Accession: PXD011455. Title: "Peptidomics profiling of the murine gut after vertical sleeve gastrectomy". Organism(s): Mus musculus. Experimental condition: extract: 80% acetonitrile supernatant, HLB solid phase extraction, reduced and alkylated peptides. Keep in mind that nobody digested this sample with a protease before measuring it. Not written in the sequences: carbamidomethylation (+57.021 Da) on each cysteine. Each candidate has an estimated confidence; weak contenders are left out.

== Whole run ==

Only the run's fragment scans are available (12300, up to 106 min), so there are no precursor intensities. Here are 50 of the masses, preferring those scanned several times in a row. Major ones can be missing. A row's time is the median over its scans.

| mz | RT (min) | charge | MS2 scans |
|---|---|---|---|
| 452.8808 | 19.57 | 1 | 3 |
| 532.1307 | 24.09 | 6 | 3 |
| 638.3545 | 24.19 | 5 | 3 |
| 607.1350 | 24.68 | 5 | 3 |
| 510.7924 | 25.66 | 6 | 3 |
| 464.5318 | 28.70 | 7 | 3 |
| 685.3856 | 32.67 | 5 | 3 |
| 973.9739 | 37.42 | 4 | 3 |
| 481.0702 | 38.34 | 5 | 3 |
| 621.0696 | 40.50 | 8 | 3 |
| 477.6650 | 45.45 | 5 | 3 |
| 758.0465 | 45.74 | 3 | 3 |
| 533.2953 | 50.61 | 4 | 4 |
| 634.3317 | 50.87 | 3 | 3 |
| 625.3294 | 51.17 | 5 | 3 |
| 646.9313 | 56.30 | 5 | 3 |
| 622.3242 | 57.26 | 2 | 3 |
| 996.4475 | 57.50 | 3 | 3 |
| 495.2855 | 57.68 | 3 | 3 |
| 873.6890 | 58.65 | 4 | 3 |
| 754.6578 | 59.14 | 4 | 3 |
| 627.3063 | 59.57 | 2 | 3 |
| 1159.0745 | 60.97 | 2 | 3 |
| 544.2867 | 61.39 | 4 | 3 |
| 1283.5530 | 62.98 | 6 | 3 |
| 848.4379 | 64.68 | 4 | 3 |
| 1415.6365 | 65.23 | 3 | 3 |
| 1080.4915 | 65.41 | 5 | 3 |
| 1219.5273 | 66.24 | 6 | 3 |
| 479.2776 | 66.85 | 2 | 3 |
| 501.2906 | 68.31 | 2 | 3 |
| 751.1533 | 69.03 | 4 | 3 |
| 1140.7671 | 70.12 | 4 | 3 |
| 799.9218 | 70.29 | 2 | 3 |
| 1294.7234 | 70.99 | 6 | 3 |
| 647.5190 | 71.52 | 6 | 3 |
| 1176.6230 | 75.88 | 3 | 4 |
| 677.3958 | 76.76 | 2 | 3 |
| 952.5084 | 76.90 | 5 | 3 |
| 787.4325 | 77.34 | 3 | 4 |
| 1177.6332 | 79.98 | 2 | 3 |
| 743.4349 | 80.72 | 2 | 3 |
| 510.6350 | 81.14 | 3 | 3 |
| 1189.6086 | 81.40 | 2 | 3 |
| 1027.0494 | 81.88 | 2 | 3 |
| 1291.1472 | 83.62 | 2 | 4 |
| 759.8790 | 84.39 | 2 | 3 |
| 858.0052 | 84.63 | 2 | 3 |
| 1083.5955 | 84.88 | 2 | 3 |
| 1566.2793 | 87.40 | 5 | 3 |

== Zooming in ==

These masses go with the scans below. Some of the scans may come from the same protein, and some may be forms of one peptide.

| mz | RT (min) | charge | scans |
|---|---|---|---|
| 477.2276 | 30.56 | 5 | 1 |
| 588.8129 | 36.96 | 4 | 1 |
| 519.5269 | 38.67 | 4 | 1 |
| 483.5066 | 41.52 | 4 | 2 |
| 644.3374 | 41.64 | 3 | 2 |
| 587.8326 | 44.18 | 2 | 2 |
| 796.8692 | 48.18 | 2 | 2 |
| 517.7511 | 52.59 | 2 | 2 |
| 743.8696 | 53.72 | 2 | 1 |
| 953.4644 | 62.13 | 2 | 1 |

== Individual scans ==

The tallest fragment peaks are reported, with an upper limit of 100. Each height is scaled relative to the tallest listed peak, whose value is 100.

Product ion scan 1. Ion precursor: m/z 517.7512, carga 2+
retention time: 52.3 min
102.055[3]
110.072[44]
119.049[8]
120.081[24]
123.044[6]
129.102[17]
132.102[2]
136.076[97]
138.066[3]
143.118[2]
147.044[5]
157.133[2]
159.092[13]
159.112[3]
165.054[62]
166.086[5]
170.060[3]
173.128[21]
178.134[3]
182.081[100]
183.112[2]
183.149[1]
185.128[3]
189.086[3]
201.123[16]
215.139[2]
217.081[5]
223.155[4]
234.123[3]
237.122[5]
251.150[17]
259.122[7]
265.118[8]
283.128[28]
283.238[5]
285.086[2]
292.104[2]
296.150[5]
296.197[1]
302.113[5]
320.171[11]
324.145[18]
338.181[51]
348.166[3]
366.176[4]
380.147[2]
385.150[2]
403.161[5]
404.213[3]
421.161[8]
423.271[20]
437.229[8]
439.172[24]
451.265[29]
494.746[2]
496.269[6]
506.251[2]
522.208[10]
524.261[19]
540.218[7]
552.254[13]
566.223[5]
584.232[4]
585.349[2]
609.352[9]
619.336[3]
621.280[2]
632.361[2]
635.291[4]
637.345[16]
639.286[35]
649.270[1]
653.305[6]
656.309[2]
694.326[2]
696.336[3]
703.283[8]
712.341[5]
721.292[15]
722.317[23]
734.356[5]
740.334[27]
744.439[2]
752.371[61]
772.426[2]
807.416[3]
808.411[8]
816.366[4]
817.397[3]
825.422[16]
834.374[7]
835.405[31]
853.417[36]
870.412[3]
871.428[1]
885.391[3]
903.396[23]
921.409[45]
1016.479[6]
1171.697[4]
Suggested sequence: ISLHWDTY (very strong)
Protein: Zymogen granule membrane protein 16 (Zg16, Q8K0C5)
Fragment matches: 110.07 is imm. H, 136.08 is imm. Y, 159.09 is imm. W, 173.13 is a2, 182.08 is y1, 183.11 is b2-18, 189.09 is int. DT-28, 201.12 is b2, 217.08 is int. DT, 223.16 is int. LH-28, 251.15 is int. LH, 265.12 is y2-18, 283.13 is y2, 296.15 is int. HW-28, 296.20 is b3-18, 302.11 is int. WD, 320.17 is int. SLH-18, 324.15 is int. HW, 338.18 is int. SLH, 380.15 is y3-18, 385.15 is int. WDT-18, 403.16 is int. WDT, 423.27 is a4, 437.23 is int. LHW, 439.17 is int. HWD, 451.27 is b4, 524.26 is int. SLHW, 540.22 is int. HWDT, 552.25 is int. LHWD, 566.22 is y4-18, 584.23 is y4, 609.35 is a5, 619.34 is b5-18, 637.35 is b5, 703.28 is y5-18, 721.29 is y5, 734.36 is b6-18, 752.37 is b6, 816.37 is y6-18, 825.42 is a7, 834.37 is y6, 835.41 is b7-18, 853.42 is b7, 903.40 is y7-18, 921.41 is y7

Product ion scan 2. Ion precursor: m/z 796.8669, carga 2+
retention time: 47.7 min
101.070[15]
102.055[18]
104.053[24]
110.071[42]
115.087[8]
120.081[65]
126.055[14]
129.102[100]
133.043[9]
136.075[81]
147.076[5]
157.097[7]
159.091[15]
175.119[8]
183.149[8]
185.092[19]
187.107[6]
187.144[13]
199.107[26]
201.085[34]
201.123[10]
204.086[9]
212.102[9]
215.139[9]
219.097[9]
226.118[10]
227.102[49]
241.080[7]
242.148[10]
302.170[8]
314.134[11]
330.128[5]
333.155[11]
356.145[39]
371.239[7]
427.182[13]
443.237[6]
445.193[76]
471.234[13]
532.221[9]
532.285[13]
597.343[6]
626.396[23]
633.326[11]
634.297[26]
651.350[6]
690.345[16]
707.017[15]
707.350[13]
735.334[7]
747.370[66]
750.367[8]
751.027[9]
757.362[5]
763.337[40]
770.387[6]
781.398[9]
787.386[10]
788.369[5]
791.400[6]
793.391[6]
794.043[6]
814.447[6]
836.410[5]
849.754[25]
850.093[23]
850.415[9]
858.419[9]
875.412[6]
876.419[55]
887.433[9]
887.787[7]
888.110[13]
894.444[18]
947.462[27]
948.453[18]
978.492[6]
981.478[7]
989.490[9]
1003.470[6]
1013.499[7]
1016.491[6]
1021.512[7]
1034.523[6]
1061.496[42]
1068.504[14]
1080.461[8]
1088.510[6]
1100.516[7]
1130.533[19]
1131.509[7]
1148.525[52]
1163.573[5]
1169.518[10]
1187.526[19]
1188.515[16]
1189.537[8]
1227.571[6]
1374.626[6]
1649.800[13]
Suggested sequence: SVFHYEIANSPEEA (very strong)
Protein: 14-3-3 protein sigma (Sfn, O70456)
Fragment matches: 102.06 is imm. E, 110.07 is imm. H, 120.08 is imm. F, 136.08 is imm. Y, 187.11 is b2, 201.09 is y2-18, 219.10 is y2, 314.13 is int. SPE, 330.13 is y3-18, 356.15 is int. PEE, 427.18 is y4-18, 443.24 is a4, 445.19 is y4, 471.23 is b4, 532.22 is y5, 634.30 is b5, 763.34 is b6, 858.42 is b7-18, 876.42 is b7, 947.46 is b8, 1061.50 is b9, 1130.53 is b10-18, 1131.51 is b10-17, 1148.53 is b10, 1227.57 is b11-18, 1374.63 is b12

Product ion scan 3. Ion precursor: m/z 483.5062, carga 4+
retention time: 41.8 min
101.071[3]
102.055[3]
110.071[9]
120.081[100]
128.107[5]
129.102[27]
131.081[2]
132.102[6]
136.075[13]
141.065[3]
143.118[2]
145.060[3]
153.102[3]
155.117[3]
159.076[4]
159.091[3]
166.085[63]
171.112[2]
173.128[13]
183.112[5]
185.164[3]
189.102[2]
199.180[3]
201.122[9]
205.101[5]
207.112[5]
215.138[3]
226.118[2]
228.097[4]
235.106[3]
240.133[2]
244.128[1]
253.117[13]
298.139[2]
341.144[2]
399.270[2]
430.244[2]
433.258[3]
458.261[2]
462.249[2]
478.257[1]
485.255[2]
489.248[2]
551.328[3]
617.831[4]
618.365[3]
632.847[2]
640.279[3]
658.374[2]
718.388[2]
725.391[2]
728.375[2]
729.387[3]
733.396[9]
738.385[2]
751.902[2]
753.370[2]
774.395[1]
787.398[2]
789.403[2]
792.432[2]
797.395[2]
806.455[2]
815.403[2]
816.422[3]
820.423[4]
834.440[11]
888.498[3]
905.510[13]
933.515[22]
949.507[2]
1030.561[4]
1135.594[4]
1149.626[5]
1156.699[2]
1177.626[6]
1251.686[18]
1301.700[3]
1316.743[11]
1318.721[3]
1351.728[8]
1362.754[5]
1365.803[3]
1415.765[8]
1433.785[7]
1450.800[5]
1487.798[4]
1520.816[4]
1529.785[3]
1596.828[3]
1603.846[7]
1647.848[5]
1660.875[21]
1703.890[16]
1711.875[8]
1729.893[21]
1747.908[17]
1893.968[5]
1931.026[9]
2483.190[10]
Suggested sequence: VTDKGRYLPFGKASGTSF (very strong)
Protein: Zymogen granule membrane protein 16 (Zg16, Q8K0C5)
Fragment matches: 120.08 is imm. F, 131.08 is int. AS-28, 136.08 is imm. Y, 141.07 is int. AS-18, 145.06 is int. SG, 159.08 is int. AS, 166.09 is y1, 173.13 is a2, 183.11 is b2-18, 201.12 is b2, 235.11 is y2-18, 244.13 is int. DK, 253.12 is y2, 298.14 is b3-18, 430.24 is int. PFGK, 458.26 is b8-18^2+, 617.83 is b11^2+, 751.90 is b14-18^2+, 792.43 is a7, 820.42 is b7, 905.51 is a8, 933.52 is b8, 1030.56 is b9, 1177.63 is b10, 1362.75 is b12, 1415.77 is b13-18, 1433.79 is b13, 1520.82 is b14, 1660.88 is b16-18, 1747.91 is b17-18

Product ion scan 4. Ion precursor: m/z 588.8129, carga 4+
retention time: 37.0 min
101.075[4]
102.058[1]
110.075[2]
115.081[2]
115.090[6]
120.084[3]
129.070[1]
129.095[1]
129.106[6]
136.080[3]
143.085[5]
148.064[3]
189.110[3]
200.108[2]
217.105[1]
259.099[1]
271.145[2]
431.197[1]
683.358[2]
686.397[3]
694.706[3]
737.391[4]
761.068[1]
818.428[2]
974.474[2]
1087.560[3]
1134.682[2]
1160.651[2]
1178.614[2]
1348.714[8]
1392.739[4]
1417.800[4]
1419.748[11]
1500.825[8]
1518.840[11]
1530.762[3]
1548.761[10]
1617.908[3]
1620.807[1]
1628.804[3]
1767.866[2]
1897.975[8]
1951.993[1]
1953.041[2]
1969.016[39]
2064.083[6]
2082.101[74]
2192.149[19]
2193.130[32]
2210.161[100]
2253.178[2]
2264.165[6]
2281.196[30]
Suggested sequence: AAQLAIRVTNPNARLRSEENE (strong)
Protein: Large ribosomal subunit protein eL32 (Rpl32, P62911)
Fragment matches: 694.71 is y18^3+, 737.39 is y19^3+, 761.07 is y20^3+, 1628.80 is y14, 1767.87 is y15-17, 1897.98 is y16, 1951.99 is y17-17, 1969.02 is y17, 2064.08 is y18-18, 2082.10 is y18, 2192.15 is y19-18, 2193.13 is y19-17, 2210.16 is y19, 2264.17 is y20-17, 2281.20 is y20

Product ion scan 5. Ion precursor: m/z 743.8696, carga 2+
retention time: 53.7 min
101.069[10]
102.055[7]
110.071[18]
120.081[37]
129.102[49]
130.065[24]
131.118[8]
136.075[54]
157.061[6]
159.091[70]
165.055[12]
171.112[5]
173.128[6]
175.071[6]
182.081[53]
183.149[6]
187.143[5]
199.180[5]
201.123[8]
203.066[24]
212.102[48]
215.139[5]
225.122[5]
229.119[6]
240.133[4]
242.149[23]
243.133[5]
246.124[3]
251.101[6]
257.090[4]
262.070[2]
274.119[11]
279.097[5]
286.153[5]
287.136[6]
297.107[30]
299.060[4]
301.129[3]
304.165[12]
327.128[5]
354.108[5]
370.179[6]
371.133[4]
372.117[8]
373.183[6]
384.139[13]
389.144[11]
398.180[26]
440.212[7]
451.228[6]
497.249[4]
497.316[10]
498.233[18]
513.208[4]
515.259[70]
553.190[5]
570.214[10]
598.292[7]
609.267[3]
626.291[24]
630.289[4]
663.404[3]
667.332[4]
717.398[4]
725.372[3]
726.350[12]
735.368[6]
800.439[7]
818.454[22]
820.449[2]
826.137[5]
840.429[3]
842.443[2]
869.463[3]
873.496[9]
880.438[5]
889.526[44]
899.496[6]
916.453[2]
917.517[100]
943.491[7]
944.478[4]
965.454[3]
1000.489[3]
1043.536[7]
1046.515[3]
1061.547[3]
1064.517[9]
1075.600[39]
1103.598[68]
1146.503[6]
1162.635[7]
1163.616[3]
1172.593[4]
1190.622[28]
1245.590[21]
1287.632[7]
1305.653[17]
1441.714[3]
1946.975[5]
Suggested sequence: LQVRYGTVWSDY (very strong)
Protein: Zymogen granule membrane protein 16 (Zg16, Q8K0C5)
Fragment matches: 101.07 is imm. Q, 136.08 is imm. Y, 159.09 is imm. W, 173.13 is int. TV-28, 175.07 is int. SD-28, 182.08 is y1, 201.12 is int. TV, 203.07 is int. SD, 225.12 is b2-17, 242.15 is b2, 246.12 is int. WS-28, 274.12 is int. WS, 279.10 is y2-18, 286.15 is int. VW, 297.11 is y2, 371.13 is int. WSD-18, 373.18 is int. VWS, 384.14 is y3, 389.14 is int. WSD, 497.32 is b4, 570.21 is y4, 717.40 is b6, 800.44 is b7-18, 818.45 is b7, 889.53 is a8, 899.50 is b8-18, 917.52 is b8, 1075.60 is a9, 1103.60 is b9, 1146.50 is y9, 1162.64 is a10, 1190.62 is b10, 1245.59 is y10, 1287.63 is b11-18, 1305.65 is b11

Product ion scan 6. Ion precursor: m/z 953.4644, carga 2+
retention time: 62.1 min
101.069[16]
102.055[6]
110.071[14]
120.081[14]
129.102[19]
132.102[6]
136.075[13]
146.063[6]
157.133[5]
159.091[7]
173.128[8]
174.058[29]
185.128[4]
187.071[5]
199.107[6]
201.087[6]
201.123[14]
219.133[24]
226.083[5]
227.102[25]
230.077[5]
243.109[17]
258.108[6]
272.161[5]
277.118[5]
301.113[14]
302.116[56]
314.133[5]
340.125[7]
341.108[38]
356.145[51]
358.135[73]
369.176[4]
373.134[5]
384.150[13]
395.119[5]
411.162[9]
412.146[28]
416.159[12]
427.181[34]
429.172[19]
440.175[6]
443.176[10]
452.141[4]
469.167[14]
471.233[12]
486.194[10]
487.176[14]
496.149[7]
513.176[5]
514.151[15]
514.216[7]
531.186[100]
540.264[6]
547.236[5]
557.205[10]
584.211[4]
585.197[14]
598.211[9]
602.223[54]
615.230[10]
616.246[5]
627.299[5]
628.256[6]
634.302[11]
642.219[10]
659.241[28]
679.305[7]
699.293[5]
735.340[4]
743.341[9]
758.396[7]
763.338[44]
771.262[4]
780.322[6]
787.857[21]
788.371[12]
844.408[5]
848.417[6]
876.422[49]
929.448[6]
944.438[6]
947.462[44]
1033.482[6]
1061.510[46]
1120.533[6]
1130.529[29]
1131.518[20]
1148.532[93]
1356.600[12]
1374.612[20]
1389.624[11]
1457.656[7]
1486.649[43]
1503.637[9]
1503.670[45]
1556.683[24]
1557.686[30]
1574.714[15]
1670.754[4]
Compared with scan 2, the neutral mass is about 313.19 Da heavier. Shared peaks include scan 2's b4, b5, b6, b7, b8, b9, b10 and b12. Shifted by that mass: that scan's y4 to 758.40 (y7 here).
Suggested sequence: SVFHYEIANSPEEAISL (very strong)
Protein: 14-3-3 protein sigma (Sfn, O70456)
Fragment matches: 102.06 is imm. E, 110.07 is imm. H, 120.08 is imm. F, 132.10 is y1, 136.08 is imm. Y, 157.13 is int. IA-28, 185.13 is int. IA, 199.11 is int. PE-28, 201.09 is int. EA, 201.12 is y2-18, 219.13 is y2, 227.10 is int. PE, 272.16 is int. AIS, 314.13 is int. SPE, 356.15 is int. PEE, 427.18 is int. PEEA, 443.18 is int. SPEE, 471.23 is b4, 540.26 is int. PEEAI, 627.30 is int. PEEAIS, 634.30 is b5, 679.31 is b12-17^2+, 735.34 is a6, 743.34 is b13-18^2+, 758.40 is y7, 763.34 is b6, 787.86 is b14^2+, 844.41 is b15^2+, 876.42 is b7, 929.45 is b8-18, 947.46 is b8, 1061.51 is b9, 1120.53 is a10, 1130.53 is b10-18, 1131.52 is b10-17, 1148.53 is b10, 1356.60 is b12-18, 1374.61 is b12, 1486.65 is b13-17, 1503.67 is b13, 1556.68 is b14-18, 1557.69 is b14-17, 1574.71 is b14, 1670.75 is b15-17

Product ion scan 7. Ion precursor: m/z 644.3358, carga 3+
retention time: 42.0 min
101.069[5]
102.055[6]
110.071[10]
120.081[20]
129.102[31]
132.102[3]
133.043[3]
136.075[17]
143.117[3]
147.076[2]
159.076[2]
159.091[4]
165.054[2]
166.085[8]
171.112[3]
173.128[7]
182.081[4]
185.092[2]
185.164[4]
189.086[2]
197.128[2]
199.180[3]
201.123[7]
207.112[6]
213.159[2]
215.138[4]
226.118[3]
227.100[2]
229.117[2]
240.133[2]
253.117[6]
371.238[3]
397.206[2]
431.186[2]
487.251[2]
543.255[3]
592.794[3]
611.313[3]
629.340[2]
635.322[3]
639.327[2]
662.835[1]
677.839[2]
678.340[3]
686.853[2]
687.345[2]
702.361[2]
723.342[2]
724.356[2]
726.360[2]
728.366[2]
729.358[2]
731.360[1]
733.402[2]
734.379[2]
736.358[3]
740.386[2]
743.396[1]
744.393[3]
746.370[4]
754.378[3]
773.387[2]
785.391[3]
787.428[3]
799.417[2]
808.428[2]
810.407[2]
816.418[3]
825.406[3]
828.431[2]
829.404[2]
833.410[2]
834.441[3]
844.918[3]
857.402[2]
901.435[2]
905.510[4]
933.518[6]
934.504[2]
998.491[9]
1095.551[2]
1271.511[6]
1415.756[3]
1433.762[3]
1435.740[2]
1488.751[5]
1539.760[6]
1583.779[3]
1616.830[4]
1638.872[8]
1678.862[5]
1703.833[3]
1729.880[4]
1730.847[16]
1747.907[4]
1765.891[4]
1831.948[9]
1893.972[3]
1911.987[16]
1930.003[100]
The same neutral mass as scan 3, in a different charge state and at about the same time. Recurring here: that scan's b2, b8, b13, y1 and y2.
Suggested sequence: VTDKGRYLPFGKASGTSF (strong)
Protein: Zymogen granule membrane protein 16 (Zg16, Q8K0C5)
Fragment matches: 120.08 is imm. F, 136.08 is imm. Y, 166.09 is y1, 173.13 is a2, 201.12 is b2, 253.12 is y2, 611.31 is y17^3+, 736.36 is y8-18, 744.39 is y14^2+, 754.38 is y8, 799.42 is y15-18^2+, 808.43 is y15^2+, 901.44 is y9, 905.51 is a8, 933.52 is b8, 998.49 is y10, 1415.76 is b13-18, 1433.76 is b13, 1678.86 is b16, 1730.85 is y16, 1747.91 is b17-18, 1765.89 is b17, 1831.95 is y17

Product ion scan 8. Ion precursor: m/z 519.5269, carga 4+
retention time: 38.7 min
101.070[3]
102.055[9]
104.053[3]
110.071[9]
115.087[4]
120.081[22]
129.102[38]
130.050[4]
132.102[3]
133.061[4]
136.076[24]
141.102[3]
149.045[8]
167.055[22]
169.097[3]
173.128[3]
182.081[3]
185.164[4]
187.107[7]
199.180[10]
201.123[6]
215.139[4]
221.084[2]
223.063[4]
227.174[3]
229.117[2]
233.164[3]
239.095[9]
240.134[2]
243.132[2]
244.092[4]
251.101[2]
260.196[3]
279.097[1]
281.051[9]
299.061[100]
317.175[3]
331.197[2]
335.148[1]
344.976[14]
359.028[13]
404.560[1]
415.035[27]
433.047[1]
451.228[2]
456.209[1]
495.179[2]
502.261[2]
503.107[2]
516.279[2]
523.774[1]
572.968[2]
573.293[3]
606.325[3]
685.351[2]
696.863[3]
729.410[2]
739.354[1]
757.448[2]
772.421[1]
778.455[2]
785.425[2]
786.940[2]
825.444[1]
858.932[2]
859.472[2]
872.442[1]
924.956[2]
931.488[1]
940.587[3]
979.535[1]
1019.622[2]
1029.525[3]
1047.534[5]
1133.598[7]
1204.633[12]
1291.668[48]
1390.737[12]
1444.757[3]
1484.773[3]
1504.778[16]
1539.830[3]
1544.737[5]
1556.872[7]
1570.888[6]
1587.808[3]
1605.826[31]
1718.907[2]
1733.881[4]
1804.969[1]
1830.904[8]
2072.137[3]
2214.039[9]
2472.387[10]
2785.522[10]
Suggested sequence: ILDQTNVSAAAQRRKMCL (very strong)
Protein: Heterogeneous nuclear ribonucleoprotein U (Hnrnpu, Q8VEK3)
Fragment matches: 101.07 is imm. Q, 104.05 is imm. M, 132.10 is y1, 199.18 is a2, 227.17 is b2, 502.26 is y13^3+, 685.35 is b6, 858.93 is y15-17^2+, 924.96 is y16^2+, 1133.60 is y9, 1204.63 is y10, 1291.67 is y11, 1390.74 is y12, 1504.78 is y13, 1587.81 is y14-18, 1605.83 is y14, 1733.88 is y15, 1830.90 is y16-18

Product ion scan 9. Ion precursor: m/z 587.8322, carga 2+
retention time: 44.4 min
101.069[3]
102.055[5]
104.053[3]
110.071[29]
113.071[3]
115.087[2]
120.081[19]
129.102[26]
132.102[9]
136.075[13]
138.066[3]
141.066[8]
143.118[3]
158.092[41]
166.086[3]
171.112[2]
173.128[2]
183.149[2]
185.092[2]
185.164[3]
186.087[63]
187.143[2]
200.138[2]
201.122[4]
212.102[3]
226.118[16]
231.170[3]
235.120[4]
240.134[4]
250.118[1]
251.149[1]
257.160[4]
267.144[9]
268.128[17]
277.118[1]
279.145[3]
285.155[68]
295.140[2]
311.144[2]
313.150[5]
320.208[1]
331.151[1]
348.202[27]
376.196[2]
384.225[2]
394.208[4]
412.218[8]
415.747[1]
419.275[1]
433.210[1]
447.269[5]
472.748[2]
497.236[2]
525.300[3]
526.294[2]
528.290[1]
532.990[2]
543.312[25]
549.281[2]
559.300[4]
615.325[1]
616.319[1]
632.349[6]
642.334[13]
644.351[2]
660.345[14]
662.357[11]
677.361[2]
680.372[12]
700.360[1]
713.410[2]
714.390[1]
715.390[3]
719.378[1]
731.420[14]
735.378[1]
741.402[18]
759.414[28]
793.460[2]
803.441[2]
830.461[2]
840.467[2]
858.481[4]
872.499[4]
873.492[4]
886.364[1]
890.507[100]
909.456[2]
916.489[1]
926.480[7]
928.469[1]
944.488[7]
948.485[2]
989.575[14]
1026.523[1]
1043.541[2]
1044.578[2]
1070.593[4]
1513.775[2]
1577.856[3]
Suggested sequence: NAVPLHPNTVL (very strong)
Protein: Zymogen granule membrane protein 16 (Zg16, Q8K0C5)
Fragment matches: 110.07 is imm. H, 132.10 is y1, 143.12 is int. AV-28, 158.09 is a2, 171.11 is int. AV, 173.13 is int. TV-28, 186.09 is b2, 201.12 is int. TV, 212.10 is int. PN, 231.17 is y2, 235.12 is int. HP, 251.15 is int. LH, 257.16 is a3, 267.14 is b3-18, 268.13 is b3-17, 285.16 is b3, 295.14 is int. PNT-18, 313.15 is int. PNT, 348.20 is int. PLH, 412.22 is int. PNTV, 447.27 is int. VPLH, 472.75 is b9^2+, 525.30 is y5-18, 543.31 is y5, 559.30 is int. PLHPN, 615.33 is b6-17, 632.35 is b6, 660.35 is int. PLHPNT, 662.36 is y6-18, 680.37 is y6, 793.46 is y7, 872.50 is y8-18, 890.51 is y8, 926.48 is b9-18, 944.49 is b9, 989.58 is y9

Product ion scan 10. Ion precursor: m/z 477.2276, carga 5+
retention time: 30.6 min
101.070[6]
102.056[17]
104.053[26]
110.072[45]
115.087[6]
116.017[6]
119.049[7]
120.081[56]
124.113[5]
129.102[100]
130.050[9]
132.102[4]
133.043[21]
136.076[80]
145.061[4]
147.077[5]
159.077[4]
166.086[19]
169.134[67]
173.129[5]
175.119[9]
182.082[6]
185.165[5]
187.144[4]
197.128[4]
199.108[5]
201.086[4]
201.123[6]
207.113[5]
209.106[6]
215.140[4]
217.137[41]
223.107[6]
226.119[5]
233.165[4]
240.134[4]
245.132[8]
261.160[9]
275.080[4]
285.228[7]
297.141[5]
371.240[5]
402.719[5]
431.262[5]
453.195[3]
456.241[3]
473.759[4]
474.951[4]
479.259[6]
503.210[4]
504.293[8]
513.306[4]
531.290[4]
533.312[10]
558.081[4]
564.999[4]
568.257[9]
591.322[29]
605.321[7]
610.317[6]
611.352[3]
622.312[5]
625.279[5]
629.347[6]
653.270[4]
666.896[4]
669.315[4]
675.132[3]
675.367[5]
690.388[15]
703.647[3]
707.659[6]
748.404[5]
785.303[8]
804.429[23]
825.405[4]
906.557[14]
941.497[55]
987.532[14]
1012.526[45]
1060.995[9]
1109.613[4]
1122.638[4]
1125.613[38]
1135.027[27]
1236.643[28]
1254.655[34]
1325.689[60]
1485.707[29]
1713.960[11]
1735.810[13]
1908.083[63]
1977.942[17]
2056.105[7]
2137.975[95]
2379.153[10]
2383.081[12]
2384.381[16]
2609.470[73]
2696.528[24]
Suggested sequence: LMCNKSYCAEIAHNVSSKNR (very strong)
Protein: Large ribosomal subunit protein eL32 (Rpl32, P62911)
Fragment matches: 102.06 is imm. E, 104.05 is imm. M, 110.07 is imm. H, 133.04 is imm. C(cam), 136.08 is imm. Y, 175.12 is y1, 201.09 is int. AE, 217.14 is a2, 245.13 is b2, 275.08 is int. CN, 402.72 is y7^2+, 504.29 is y4, 591.32 is y5, 690.39 is y6, 804.43 is y7, 941.50 is y8, 1012.53 is y9, 1061.00 is y18-17^2+, 1125.61 is y10, 1135.03 is y19^2+, 1236.64 is y11-18, 1254.66 is y11, 1325.69 is y12, 1485.71 is y13, 1735.81 is y15, 1977.94 is y17, 2137.98 is y18

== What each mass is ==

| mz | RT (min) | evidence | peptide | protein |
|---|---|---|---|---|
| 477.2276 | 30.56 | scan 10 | LMCNKSYCAEIAHNVSSKNR | Rpl32 |
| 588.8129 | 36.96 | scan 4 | AAQLAIRVTNPNARLRSEENE | Rpl32 |
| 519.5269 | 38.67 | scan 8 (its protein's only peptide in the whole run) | ILDQTNVSAAAQRRKMCL | Hnrnpu (rests on one peptide) |
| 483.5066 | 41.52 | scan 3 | VTDKGRYLPFGKASGTSF | Zg16 |
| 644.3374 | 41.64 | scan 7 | VTDKGRYLPFGKASGTSF | Zg16 |
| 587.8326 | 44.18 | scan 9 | NAVPLHPNTVL | Zg16 |
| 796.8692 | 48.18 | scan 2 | SVFHYEIANSPEEA | Sfn |
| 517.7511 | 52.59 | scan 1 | ISLHWDTY | Zg16 |
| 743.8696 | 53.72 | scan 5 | LQVRYGTVWSDY | Zg16 |
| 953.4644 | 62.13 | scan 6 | SVFHYEIANSPEEAISL | Sfn |

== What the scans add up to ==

- Scans 1, 3, 5, 7 and 9: 4 peptides of Zymogen granule membrane protein 16 (Zg16, Q8K0C5). These scans cover residues 64-75, 111-139 and 153-160 of its 167 residues.
- Scans 2 and 6: 2 peptides of 14-3-3 protein sigma (Sfn, O70456). These scans cover residues 177-193 of its 248 residues.
- Scans 4 and 10: 2 peptides of Large ribosomal subunit protein eL32 (Rpl32, P62911). These scans cover residues 89-108 and 115-135 of its 135 residues.